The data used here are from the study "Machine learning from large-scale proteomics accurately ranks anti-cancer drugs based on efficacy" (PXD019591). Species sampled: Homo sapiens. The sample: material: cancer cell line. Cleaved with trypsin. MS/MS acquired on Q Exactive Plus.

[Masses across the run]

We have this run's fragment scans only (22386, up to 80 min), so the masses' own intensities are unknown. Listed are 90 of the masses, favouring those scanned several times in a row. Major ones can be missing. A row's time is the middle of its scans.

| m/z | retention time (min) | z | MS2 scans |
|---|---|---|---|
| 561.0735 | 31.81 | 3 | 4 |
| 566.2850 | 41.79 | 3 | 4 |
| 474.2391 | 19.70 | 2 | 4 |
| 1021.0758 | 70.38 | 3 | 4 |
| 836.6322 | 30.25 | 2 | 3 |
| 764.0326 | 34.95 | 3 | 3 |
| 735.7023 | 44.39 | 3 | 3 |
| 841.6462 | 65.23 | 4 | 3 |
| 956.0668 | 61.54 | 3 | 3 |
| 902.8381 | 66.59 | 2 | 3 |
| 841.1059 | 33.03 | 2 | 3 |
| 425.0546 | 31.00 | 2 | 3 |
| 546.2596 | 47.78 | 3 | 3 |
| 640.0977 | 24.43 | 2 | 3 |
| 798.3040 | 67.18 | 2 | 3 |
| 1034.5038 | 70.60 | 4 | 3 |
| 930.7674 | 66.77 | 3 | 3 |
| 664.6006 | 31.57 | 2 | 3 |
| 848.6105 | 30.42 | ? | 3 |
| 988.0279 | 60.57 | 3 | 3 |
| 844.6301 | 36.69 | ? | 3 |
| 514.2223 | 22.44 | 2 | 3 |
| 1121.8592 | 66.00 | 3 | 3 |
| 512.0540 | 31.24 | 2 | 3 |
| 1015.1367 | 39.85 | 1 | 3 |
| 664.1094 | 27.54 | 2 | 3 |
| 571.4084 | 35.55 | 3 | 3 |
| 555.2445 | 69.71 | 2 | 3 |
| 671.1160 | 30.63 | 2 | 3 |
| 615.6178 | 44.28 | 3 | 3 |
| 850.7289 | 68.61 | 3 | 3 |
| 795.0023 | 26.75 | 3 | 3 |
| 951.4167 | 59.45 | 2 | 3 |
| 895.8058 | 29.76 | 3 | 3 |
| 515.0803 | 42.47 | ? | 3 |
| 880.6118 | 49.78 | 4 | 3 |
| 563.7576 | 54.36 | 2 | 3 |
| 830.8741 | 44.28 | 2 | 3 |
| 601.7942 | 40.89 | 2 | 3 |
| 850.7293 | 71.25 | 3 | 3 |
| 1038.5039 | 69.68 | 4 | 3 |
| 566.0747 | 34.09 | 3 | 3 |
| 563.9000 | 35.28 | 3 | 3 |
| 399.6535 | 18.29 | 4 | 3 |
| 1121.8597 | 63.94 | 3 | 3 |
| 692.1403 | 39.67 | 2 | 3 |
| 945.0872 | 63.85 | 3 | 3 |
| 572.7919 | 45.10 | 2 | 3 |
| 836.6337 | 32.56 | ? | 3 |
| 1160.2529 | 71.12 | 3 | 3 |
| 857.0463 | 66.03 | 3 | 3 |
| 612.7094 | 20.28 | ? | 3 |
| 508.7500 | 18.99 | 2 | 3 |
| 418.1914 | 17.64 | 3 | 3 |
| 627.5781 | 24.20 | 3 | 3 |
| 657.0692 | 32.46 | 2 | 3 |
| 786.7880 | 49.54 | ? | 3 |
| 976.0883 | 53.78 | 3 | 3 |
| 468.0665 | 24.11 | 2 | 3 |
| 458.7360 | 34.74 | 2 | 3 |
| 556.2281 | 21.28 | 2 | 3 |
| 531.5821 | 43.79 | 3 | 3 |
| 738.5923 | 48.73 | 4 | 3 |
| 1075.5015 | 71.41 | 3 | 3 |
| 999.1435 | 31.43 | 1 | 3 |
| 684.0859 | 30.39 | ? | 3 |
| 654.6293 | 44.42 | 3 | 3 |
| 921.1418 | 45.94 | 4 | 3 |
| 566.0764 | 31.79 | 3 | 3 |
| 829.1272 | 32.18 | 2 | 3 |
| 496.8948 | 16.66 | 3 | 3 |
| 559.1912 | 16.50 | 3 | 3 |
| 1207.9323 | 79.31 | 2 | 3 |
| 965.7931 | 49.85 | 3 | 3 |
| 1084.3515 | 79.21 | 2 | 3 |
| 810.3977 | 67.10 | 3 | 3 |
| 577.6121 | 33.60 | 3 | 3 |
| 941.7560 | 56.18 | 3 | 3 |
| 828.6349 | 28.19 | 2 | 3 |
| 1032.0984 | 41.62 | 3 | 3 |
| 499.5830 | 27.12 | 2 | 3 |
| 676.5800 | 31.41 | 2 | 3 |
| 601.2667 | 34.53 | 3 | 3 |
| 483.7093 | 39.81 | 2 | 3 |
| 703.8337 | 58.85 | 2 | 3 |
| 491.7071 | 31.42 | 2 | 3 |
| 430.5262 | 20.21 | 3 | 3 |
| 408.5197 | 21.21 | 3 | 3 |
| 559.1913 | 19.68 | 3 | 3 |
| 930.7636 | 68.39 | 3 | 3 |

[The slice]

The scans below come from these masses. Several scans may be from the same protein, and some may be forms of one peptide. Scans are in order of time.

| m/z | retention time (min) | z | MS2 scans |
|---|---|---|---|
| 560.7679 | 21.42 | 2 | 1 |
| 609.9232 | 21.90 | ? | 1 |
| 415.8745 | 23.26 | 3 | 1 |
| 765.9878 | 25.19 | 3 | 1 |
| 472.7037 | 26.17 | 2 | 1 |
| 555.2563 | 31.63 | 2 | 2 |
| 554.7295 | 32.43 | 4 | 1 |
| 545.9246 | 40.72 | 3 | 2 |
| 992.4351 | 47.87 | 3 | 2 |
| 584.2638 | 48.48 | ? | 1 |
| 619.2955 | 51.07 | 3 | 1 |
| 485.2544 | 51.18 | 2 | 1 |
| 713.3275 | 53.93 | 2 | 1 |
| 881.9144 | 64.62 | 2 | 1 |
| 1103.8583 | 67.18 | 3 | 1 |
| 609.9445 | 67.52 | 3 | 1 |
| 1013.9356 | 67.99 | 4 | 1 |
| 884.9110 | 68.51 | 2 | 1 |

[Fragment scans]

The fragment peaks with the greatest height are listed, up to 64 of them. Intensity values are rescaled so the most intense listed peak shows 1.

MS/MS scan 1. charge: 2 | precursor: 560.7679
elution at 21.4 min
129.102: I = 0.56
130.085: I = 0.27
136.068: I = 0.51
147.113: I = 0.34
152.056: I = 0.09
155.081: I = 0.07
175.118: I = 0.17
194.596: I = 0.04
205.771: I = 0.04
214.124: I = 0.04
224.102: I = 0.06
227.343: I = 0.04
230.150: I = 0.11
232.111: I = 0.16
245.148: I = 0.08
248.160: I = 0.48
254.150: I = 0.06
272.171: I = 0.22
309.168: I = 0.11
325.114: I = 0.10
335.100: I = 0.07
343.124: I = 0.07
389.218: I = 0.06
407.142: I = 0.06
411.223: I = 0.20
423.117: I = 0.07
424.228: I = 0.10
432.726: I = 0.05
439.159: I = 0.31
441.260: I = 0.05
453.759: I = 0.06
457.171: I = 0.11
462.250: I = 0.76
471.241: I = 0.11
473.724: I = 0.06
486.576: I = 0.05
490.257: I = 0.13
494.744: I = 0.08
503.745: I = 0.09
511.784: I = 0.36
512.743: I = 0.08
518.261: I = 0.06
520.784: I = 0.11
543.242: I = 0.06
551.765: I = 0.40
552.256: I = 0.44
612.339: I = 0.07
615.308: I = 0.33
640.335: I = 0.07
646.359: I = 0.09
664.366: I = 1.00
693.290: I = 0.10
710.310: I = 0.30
Proposed peptide: no confident match

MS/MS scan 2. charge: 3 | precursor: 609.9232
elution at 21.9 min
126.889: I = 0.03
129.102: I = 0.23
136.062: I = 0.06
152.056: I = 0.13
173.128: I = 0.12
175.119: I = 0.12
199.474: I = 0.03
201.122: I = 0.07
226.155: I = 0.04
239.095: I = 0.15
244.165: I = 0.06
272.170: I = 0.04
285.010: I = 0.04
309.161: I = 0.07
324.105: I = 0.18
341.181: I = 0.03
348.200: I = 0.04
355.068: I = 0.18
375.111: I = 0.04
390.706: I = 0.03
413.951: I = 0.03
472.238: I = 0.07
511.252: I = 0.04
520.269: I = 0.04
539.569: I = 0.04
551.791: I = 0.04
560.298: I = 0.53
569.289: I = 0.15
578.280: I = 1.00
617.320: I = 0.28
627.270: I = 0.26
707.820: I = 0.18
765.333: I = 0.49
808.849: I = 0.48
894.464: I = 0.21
Proposed peptide: LSDSGDPDKES(ph)PGC(cam)KR
Chance of being right: 99%
Annotated peaks: 578.28 is y10-H3PO4++ | 765.33 is y14-H3PO4++ | 808.85 is y15-H3PO4++ | 617.32 is y5 | 627.27 is y10++ | 707.82 is y13-H3PO4++ | 173.13 is a2 | 175.12 is y1 | 201.12 is b2 | 472.24 is y8-H3PO4++ | 309.16 is y5++ | 520.27 is y4 | 341.18 is int(PDK)

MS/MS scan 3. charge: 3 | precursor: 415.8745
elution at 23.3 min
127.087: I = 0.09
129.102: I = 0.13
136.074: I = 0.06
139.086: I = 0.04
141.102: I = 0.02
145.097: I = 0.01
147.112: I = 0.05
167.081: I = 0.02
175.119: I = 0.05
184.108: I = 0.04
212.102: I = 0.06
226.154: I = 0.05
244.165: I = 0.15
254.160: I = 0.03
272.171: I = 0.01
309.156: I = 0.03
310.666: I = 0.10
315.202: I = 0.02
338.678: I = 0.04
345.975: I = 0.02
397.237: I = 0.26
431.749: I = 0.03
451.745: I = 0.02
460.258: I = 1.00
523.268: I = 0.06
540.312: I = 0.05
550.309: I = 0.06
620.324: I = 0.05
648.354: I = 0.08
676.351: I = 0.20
Proposed peptide: not identified

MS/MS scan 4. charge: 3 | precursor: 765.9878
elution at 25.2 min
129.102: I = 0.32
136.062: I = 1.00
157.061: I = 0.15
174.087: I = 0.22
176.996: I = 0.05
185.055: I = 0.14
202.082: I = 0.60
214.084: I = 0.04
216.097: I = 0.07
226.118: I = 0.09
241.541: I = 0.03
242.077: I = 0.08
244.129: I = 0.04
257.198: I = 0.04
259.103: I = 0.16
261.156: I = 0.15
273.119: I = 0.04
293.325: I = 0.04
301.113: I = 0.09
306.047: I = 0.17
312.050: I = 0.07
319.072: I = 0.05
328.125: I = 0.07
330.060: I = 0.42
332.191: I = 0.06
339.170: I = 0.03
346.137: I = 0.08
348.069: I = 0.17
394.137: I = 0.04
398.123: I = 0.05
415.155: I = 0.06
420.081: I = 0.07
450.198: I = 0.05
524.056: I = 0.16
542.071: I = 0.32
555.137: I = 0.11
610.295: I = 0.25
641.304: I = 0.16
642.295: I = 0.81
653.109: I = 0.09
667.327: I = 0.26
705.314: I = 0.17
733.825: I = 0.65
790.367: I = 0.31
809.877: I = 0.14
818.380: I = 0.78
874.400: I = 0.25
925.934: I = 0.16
Proposed peptide: NSGSSQGLGGS(ph)PGSHSHTTM(ox)ANK with an M+1 precursor
Chance of being right: 85%
Annotated peaks: 642.30 is y12++ | 818.38 is y7 | 733.83 is y15-H3PO4++ | 202.08 is b2 | 129.10 is y1-H2O | 790.37 is y16-H3PO4++ | 610.30 is y12-CH4SO++ | 174.09 is a2 | 705.31 is y14-H3PO4++ | 259.10 is b3 | 261.16 is y2 | 185.06 is b2-NH3 | 242.08 is b3-NH3 | 346.14 is b4 | 216.10 is int(SQ) | 328.13 is b4-H2O | 415.16 is b5-H2O | 332.19 is y3 | 244.13 is y2-NH3 | 273.12 is int(SQG)

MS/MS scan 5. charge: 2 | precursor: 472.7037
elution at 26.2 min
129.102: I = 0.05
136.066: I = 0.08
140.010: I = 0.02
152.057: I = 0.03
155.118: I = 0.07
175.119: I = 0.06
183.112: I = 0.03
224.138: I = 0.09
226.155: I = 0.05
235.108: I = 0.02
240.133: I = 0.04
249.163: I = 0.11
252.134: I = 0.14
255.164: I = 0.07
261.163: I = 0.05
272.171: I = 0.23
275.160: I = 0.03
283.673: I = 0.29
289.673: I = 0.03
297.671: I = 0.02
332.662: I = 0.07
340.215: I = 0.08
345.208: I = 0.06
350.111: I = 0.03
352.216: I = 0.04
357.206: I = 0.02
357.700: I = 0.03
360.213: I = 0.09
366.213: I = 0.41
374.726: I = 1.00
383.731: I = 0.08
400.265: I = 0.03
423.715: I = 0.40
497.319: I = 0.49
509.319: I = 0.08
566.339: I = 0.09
Proposed peptide: S(ph)LS(ph)PKPR
Chance of being right: 99%
Annotated peaks: 497.32 is y4 | 423.72 is precursor-H3PO4++ | 283.67 is y5-H3PO4++ | 272.17 is y2 | 249.16 is y4++ | 566.34 is y5-H3PO4 | 340.22 is y6-H3PO4++ | 332.66 is y5++ | 175.12 is y1 | 226.16 is int(PK) | 400.27 is y3 | 350.11 is b3-H3PO4 | 183.11 is b2-H3PO4 | 140.01 is a1

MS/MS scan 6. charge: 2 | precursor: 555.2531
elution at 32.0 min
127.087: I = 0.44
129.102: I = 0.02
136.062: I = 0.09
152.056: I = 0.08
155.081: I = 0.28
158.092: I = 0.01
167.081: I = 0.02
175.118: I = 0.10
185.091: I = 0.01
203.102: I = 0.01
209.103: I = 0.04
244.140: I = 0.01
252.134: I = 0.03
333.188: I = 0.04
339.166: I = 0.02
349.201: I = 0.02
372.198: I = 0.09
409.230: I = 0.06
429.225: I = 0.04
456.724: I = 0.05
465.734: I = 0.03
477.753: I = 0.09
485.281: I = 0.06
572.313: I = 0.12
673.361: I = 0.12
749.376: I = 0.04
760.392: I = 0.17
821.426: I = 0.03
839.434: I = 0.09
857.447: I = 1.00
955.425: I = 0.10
Proposed peptide: GPPSTSLGAS(ph)R
Chance of being right: 85%
Close rivals: GPPSTS(ph)LGASR (prob. 15%)
Same sequence; the site is what is uncertain.
Annotated peaks, assuming the first: 857.45 is y9-H3PO4 | 127.09 is a2 | 155.08 is b2 | 760.39 is y8-H3PO4 | 673.36 is y7-H3PO4 | 572.31 is y6-H3PO4 | 955.43 is y9 | 175.12 is y1 | 477.75 is y10-H3PO4++ | 372.20 is y4-H3PO4 | 485.28 is y5-H3PO4 | 429.23 is y9-H3PO4++ | 252.13 is b3 | 339.17 is b4 | 167.08 is int(PS-H2O) | 185.09 is int(PS) | 158.09 is y1-NH3 | 244.14 is y2-H3PO4

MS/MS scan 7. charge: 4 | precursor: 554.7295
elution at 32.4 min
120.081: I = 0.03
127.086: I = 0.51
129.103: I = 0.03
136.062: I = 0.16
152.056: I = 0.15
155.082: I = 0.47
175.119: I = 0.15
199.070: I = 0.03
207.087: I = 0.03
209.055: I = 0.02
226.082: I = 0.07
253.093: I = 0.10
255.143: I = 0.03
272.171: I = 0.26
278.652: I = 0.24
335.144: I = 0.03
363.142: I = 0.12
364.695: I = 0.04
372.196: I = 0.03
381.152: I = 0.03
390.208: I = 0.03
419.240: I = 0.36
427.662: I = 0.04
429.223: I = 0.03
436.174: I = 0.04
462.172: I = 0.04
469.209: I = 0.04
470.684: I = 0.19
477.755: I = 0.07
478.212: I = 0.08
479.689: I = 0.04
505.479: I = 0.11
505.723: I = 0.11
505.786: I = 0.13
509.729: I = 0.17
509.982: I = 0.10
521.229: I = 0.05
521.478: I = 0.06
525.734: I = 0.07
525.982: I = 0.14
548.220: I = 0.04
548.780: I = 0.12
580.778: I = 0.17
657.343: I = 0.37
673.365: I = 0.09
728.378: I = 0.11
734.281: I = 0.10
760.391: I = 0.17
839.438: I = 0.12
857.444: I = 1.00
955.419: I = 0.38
Proposed peptide: ENHGQADHS(ph)PSM(ox)TATHFPR
Chance of being right: 90%
Annotated peaks: 657.34 is y5 | 419.24 is y3 | 272.17 is y2 | 278.65 is y4++ | 580.78 is y10++ | 175.12 is y1 | 548.78 is y10-CH4SO++ | 363.14 is b3-H2O | 728.38 is y6 | 734.28 is b7-H2O | 226.08 is b2-H2O | 436.17 is b8-H2O++ | 548.22 is b5-H2O | 479.69 is b9-H3PO4++ | 364.70 is y6++ | 255.14 is y2-NH3 | 120.08 is immonium F | 381.15 is b3

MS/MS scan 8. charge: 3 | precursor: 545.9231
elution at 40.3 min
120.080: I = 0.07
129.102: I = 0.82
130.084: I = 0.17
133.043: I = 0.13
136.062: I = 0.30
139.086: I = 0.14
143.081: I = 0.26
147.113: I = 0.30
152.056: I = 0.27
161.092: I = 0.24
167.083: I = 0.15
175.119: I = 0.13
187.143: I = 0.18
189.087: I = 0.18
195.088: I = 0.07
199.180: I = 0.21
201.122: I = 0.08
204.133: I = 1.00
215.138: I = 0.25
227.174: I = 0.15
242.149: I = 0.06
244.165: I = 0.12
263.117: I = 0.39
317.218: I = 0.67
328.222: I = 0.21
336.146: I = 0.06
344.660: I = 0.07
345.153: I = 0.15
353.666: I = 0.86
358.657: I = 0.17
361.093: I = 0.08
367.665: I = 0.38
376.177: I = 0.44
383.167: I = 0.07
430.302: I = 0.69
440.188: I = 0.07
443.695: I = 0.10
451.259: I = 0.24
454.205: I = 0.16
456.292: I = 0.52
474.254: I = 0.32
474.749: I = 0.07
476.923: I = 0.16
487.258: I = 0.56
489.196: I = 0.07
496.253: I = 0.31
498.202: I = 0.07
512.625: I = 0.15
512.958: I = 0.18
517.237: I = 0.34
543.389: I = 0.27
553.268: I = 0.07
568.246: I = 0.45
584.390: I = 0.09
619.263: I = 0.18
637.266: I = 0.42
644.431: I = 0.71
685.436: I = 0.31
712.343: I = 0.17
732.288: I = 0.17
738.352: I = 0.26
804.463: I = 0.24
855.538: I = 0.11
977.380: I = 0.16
Proposed peptide: not identified

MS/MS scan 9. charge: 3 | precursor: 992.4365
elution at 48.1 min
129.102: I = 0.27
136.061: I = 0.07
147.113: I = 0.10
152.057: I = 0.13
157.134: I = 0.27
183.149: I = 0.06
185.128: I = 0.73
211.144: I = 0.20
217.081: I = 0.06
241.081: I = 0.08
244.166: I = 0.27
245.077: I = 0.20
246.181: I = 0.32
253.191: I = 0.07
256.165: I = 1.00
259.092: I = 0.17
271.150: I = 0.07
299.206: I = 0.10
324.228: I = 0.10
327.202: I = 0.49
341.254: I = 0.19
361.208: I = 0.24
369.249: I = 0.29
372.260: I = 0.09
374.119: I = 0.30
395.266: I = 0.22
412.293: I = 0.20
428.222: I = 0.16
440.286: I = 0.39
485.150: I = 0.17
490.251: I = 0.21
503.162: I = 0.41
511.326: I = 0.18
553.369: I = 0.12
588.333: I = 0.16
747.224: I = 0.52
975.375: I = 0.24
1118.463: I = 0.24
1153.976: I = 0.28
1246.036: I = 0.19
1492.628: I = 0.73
Proposed peptide: LAALALASSENSSST(ph)PEEC(cam)EEMSEKPK
Chance of being right: 25%
Close rivals: LAALALAS(ph)SENSSSTPEEC(cam)EEMSEKPK (prob. 15%); LAALALASSENSS(ph)STPEEC(cam)EEMSEKPK (prob. 10%); LAALALASSENS(ph)SSTPEEC(cam)EEMSEKPK (prob. 10%)
Same sequence; the site is what is uncertain.
Annotated peaks, assuming the first: 256.17 is b3 | 185.13 is b2 | 1492.63 is y12 | 327.20 is int(AALA) | 440.29 is b5 | 369.25 is b4 | 157.13 is a2 | 244.17 is y2 | 129.10 is y1-H2O | 412.29 is a5 | 341.25 is a4 | 259.09 is int(EE) | 588.33 is y5 | 553.37 is b6 | 147.11 is y1 | 372.26 is y3 | 241.08 is int(EE-H2O) | 217.08 is int(SE)

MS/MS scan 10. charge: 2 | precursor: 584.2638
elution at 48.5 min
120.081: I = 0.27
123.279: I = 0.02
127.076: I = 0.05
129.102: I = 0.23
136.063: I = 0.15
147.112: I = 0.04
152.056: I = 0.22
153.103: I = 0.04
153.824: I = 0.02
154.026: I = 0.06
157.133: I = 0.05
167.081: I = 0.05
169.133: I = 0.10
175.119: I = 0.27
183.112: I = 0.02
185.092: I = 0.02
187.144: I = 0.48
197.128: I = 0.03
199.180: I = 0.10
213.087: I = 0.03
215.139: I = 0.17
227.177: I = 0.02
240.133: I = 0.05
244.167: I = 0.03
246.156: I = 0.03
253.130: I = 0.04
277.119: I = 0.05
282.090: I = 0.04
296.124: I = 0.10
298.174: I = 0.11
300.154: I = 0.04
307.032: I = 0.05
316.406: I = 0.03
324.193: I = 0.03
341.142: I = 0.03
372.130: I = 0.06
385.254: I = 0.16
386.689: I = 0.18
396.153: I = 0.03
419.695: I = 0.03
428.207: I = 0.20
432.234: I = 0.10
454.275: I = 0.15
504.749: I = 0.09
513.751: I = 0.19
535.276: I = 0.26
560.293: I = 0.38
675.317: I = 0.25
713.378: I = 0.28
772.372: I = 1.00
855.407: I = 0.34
Proposed peptide: TLT(ph)PDQWAR
Chance of being right: 99%
Annotated peaks: 772.37 is y6 | 187.14 is a2 | 560.29 is y4 | 855.41 is y7-H3PO4 | 175.12 is y1 | 535.28 is precursor-H3PO4++ | 675.32 is y5 | 428.21 is y7-H3PO4++ | 386.69 is y6++ | 215.14 is b2 | 298.17 is b3-H3PO4 | 432.23 is y3 | 396.15 is b3 | 197.13 is b2-H2O | 246.16 is y2 | 213.09 is int(PD) | 185.09 is int(PD-CO)

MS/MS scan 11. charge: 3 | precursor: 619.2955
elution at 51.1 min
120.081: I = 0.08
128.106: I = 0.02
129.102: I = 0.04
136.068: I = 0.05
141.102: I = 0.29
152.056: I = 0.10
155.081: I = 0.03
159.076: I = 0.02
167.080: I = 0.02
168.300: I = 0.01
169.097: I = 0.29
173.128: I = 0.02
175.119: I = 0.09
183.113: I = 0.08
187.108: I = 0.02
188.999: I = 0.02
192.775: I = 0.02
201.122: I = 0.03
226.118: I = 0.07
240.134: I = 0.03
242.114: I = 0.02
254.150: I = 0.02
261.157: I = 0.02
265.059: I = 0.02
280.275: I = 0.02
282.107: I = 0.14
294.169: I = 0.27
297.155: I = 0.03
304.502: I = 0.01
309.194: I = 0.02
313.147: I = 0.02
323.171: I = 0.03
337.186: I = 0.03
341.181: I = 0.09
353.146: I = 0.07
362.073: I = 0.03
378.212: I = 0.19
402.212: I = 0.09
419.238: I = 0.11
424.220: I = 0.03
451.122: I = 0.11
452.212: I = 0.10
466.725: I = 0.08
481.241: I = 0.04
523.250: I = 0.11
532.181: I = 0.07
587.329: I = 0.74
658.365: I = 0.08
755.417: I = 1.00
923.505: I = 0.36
Proposed peptide: S(ph)PDAVASPGAPAPAPAPFR
Chance of being right: 99%
Annotated peaks: 755.42 is y7 | 587.33 is y5 | 923.51 is y9 | 169.10 is int(AP) | 141.10 is int(AP-CO) | 294.17 is y5++ | 378.21 is y7++ | 282.11 is b3-H3PO4 | 523.25 is b6-H3PO4 | 419.24 is y3 | 451.12 is b4 | 452.21 is b5-H3PO4 | 402.21 is y3-NH3 | 175.12 is y1 | 658.37 is y6 | 120.08 is immonium F | 532.18 is b5-H2O | 226.12 is int(PGA) | 353.15 is b4-H3PO4 | 337.19 is int(APAP) | 155.08 is int(PG) | 297.16 is int(GAPA) | 240.13 is int(APA) | 362.07 is b3-H2O | 323.17 is int(PGAP) | 159.08 is int(AS) | 242.11 is int(SPG) | 265.06 is b2 | 167.08 is b2-H3PO4

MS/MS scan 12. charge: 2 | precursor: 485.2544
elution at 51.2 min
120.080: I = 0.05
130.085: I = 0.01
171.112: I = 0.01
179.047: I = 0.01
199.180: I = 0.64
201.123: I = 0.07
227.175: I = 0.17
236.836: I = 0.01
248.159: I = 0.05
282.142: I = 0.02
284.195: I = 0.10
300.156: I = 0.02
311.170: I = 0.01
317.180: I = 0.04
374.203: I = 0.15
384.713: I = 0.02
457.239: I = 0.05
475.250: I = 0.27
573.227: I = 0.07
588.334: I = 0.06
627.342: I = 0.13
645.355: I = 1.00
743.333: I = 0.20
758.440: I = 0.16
Proposed peptide: LLGLTGS(ph)TK
Chance of being right: 95%
Annotated peaks: 645.36 is y7-H3PO4 | 199.18 is a2 | 475.25 is y5-H3PO4 | 743.33 is y7 | 227.18 is b2 | 758.44 is y8-H3PO4 | 374.20 is y4-H3PO4 | 284.20 is b3 | 573.23 is y5 | 588.33 is y6-H3PO4 | 248.16 is y2 | 317.18 is y3-H3PO4 | 171.11 is int(LG) | 130.09 is y1-NH3

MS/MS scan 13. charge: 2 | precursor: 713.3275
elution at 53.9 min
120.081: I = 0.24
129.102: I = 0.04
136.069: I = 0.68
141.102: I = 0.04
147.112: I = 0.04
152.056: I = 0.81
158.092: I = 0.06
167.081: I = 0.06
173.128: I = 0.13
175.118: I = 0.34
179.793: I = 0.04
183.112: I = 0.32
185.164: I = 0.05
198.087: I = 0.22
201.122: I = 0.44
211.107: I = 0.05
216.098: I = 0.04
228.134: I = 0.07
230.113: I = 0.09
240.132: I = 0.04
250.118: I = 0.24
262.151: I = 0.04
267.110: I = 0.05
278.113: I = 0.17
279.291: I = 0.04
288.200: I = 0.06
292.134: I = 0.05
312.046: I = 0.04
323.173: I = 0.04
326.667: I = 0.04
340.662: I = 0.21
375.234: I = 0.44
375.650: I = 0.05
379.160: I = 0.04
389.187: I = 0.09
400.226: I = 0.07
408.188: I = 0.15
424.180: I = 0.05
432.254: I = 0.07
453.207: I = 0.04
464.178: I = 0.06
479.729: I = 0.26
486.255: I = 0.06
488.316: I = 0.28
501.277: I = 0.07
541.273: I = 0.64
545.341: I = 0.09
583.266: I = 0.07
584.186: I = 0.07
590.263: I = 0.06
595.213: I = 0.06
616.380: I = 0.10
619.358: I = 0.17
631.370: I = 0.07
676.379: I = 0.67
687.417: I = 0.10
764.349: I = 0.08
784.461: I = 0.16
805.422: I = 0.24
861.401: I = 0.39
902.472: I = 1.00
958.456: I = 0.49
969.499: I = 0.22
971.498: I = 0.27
Proposed peptide: EVQS(ph)PEGMISLR
Chance of being right: 99%
Annotated peaks: 902.47 is y8 | 676.38 is y6 | 201.12 is a2 | 375.23 is y3 | 175.12 is y1 | 488.32 is y4 | 971.50 is y9-H3PO4 | 805.42 is y7 | 619.36 is y5 | 590.26 is y10-H2O++ | 158.09 is y1-NH3 | 486.26 is y9-H3PO4++ | 288.20 is y2 | 211.11 is b2-H2O

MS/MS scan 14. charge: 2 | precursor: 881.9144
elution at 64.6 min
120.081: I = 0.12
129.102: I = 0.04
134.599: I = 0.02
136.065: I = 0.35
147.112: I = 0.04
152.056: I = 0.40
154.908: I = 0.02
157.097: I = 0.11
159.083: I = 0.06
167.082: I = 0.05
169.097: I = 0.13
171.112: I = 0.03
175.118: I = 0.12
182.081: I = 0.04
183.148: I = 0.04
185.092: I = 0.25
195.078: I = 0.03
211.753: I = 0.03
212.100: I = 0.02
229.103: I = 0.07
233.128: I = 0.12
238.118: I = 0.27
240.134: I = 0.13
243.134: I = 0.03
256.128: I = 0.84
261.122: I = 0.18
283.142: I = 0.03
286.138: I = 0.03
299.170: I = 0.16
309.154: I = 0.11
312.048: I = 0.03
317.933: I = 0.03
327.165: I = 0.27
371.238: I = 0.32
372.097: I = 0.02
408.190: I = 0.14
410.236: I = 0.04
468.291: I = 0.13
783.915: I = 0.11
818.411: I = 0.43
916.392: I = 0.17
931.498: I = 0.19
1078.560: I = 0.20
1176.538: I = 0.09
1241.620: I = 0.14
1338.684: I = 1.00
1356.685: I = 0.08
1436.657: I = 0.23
Proposed peptide: SPAAPYFLGSSFS(ph)PVR
Chance of being right: 80%
Close rivals: SPAAPYFLGSS(ph)FSPVR (prob. 10%); SPAAPYFLGS(ph)SFSPVR (prob. 5%)
Same sequence; the site is what is uncertain.
Annotated peaks, assuming the first: 1338.68 is y12-H3PO4 | 256.13 is b3 | 818.41 is y8-H3PO4 | 371.24 is y3 | 238.12 is b3-H2O | 327.17 is b4 | 185.09 is b2 | 1436.66 is y12 | 1078.56 is y10-H3PO4 | 931.50 is y9-H3PO4 | 261.12 is int(PY) | 916.39 is y8 | 299.17 is a4 | 408.19 is int(PYF) | 1241.62 is y11-H3PO4 | 169.10 is int(PA) | 240.13 is int(PAA) | 120.08 is immonium F | 233.13 is int(PY-CO) | 175.12 is y1 | 309.15 is b4-H2O | 157.10 is a2 | 1176.54 is y10 | 167.08 is b2-H2O | 171.11 is int(LG)

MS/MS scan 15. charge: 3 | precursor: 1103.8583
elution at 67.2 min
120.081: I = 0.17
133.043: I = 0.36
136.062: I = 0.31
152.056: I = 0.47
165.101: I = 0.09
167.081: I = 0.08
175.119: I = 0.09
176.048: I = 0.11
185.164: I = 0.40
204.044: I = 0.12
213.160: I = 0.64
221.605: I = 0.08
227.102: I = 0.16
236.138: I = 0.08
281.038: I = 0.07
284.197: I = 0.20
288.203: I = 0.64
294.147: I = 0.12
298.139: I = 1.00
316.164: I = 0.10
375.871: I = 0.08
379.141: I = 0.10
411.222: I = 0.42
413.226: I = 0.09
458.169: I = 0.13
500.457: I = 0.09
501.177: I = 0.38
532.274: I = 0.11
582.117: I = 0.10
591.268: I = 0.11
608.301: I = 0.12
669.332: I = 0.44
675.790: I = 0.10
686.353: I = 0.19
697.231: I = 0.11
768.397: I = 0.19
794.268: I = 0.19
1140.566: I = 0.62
Proposed peptide: LVAFC(cam)PFAS(ph)SQVALENANAVSEGVVHEDLR
Chance of being right: 45%
Close rivals: LVAFC(cam)PFASS(ph)QVALENANAVSEGVVHEDLR (prob. 40%)
Same sequence; the site is what is uncertain.
Annotated peaks, assuming the first: 213.16 is b2 | 288.20 is y2 | 1140.57 is y10 | 669.33 is y5 | 185.16 is a2 | 133.04 is immonium C(cam) | 284.20 is b3 | 768.40 is y6 | 120.08 is immonium F | 532.27 is y4 | 379.14 is int(AFC(cam)) | 316.16 is int(PFA) | 175.12 is y1

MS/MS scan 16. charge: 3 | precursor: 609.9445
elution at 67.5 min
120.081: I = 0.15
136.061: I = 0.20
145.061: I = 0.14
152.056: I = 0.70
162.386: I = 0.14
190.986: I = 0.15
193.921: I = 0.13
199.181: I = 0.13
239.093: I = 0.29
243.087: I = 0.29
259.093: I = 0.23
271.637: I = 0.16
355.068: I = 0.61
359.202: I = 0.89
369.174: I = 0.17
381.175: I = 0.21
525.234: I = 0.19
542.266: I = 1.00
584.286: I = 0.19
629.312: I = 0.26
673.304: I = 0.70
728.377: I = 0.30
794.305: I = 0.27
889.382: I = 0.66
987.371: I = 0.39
Proposed peptide: SGLEELVLSEMNS(ph)PSR
Chance of being right: 90%
Annotated peaks: 542.27 is y5-H3PO4 | 359.20 is y3 | 673.30 is y6-H3PO4 | 889.38 is y8-H3PO4 | 987.37 is y8 | 728.38 is b7 | 629.31 is b6 | 259.09 is int(EE) | 369.17 is b4-H2O | 271.64 is y5-H3PO4++ | 145.06 is b2

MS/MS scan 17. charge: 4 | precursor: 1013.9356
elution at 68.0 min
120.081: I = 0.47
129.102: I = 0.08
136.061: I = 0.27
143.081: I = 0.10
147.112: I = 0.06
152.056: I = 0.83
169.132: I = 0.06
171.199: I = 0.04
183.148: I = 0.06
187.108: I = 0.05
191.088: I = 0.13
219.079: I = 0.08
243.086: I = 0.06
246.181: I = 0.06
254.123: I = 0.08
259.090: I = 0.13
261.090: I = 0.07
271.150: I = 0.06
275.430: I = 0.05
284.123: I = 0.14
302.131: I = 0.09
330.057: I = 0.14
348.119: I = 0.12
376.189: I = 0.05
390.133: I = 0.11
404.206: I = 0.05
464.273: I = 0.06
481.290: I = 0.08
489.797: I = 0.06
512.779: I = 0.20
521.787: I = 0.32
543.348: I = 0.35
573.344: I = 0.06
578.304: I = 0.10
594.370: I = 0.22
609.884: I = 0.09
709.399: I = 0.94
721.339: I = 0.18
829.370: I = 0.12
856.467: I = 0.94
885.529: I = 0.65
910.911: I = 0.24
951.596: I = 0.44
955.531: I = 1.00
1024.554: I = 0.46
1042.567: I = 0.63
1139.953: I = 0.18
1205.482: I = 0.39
Proposed peptide: NRPLLDFVSMEELNDMDDYDS(ph)EDDNDWRPTVVK
Chance of being right: 85%
Annotated peaks: 955.53 is b8 | 709.40 is b6 | 856.47 is b7 | 885.53 is y7 | 1042.57 is b9 | 120.08 is immonium F | 1024.55 is b9-H2O | 543.35 is y5 | 521.79 is b9++ | 910.91 is y15-H3PO4++ | 594.37 is b5 | 512.78 is b9-H2O++ | 259.09 is int(EE) | 348.12 is int(SME) | 829.37 is y14-H3PO4++ | 390.13 is int(MEE) | 578.30 is b10-H2O++ | 219.08 is int(SM) | 129.10 is y1-H2O | 481.29 is b4 | 254.12 is b2-NH3 | 261.09 is int(ME) | 246.18 is y2 | 271.15 is b2 | 147.11 is y1 | 376.19 is int(LDF) | 187.11 is int(VS)

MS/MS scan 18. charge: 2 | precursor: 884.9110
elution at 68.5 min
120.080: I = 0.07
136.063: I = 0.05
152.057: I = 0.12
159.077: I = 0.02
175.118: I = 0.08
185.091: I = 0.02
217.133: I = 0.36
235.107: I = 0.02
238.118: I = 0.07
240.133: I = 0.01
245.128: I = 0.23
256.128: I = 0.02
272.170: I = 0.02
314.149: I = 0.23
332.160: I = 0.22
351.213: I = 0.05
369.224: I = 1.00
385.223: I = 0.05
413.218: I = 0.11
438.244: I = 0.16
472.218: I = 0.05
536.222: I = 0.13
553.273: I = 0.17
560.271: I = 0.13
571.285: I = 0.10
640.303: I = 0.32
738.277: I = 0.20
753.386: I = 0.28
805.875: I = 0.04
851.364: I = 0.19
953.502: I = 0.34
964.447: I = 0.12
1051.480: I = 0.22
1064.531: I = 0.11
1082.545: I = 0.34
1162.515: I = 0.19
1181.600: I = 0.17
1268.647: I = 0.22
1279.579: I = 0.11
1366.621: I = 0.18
Proposed peptide: ASPFSVESLLSDS(ph)PPR
Chance of being right: 99%
Annotated peaks: 369.22 is y3 | 217.13 is int(PF-CO) | 953.50 is y9-H3PO4 | 1082.55 is y10-H3PO4 | 640.30 is y11++ | 753.39 is y7-H3PO4 | 245.13 is int(PF) | 314.15 is int(SPF-H2O) | 1051.48 is y9 | 332.16 is int(SPF) | 1268.65 is y12-H3PO4 | 738.28 is y6 | 851.36 is y7 | 1162.52 is y10-H2O | 1366.62 is y12 | 553.27 is y5-H3PO4 | 438.24 is y4-H3PO4 | 536.22 is y4 | 560.27 is int(PFSVE) | 964.45 is y8 | 1279.58 is y11 | 571.29 is b6-H2O | 175.12 is y1 | 238.12 is b3-H2O | 120.08 is immonium F | 351.21 is y3-H2O | 472.22 is b5-H2O | 805.88 is y14++ | 235.11 is int(FS) | 272.17 is y2 | 185.09 is int(SP) | 159.08 is b2 | 256.13 is b3

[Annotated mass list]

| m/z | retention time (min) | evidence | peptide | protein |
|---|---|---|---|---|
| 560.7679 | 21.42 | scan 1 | unassigned | - |
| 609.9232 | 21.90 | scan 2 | LSDSGDPDKES(ph)PGC(cam)KR | UNCX |
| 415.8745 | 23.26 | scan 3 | unassigned | - |
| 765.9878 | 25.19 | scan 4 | NSGSSQGLGGS(ph)PGSHSHTTM(ox)ANK with an M+1 precursor | SH3BP1 (or a close relative) |
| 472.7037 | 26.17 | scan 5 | S(ph)LS(ph)PKPR | PRP4K |
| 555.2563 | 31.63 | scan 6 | GPPSTSLGAS(ph)R (site uncertain) | MYO1F |
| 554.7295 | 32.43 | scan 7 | ENHGQADHS(ph)PSM(ox)TATHFPR | SH3BP1 (or a close relative) |
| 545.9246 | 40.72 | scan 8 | unassigned | - |
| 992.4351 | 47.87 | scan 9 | LAALALASSENSSST(ph)PEEC(cam)EEMSEKPK (only a guess) | NOP56, if the peptide is right |
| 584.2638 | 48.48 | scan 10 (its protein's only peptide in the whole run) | TLT(ph)PDQWAR | BOLA2 (rests on one peptide) |
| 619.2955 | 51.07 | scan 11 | S(ph)PDAVASPGAPAPAPAPFR | UNCX |
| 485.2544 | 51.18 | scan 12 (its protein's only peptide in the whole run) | LLGLTGS(ph)TK | SCO2 (rests on one peptide) |
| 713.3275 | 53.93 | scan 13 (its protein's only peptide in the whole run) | EVQS(ph)PEGMISLR | NOL6 (rests on one peptide) |
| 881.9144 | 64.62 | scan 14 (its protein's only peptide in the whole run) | SPAAPYFLGSSFS(ph)PVR (site uncertain) | WEE1 (rests on one peptide) |
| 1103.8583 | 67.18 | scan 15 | LVAFC(cam)PFAS(ph)SQVALENANAVSEGVVHEDLR (site uncertain) | NOP56 |
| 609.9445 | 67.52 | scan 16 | SGLEELVLSEMNS(ph)PSR | GRIPAP1 |
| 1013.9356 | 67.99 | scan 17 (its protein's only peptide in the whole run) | NRPLLDFVSMEELNDMDDYDS(ph)EDDNDWRPTVVK | PHF14 (rests on one peptide) |
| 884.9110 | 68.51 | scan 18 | ASPFSVESLLSDS(ph)PPR | UNCX |

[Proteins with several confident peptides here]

- Scans 2, 11 and 18: 3 peptides of Homeobox protein unc-4 homolog (UNCX, A6NJT0). These scans cover residues 90-105, 329-344 and 443-461 of its 531 residues.
- Scans 4 and 7: 2 peptides of SH3 domain-binding protein 1 (SH3BP1, Q9Y3L3). These scans cover residues 165-187 and 254-272 of its 701 residues. Each could also come from a close relative.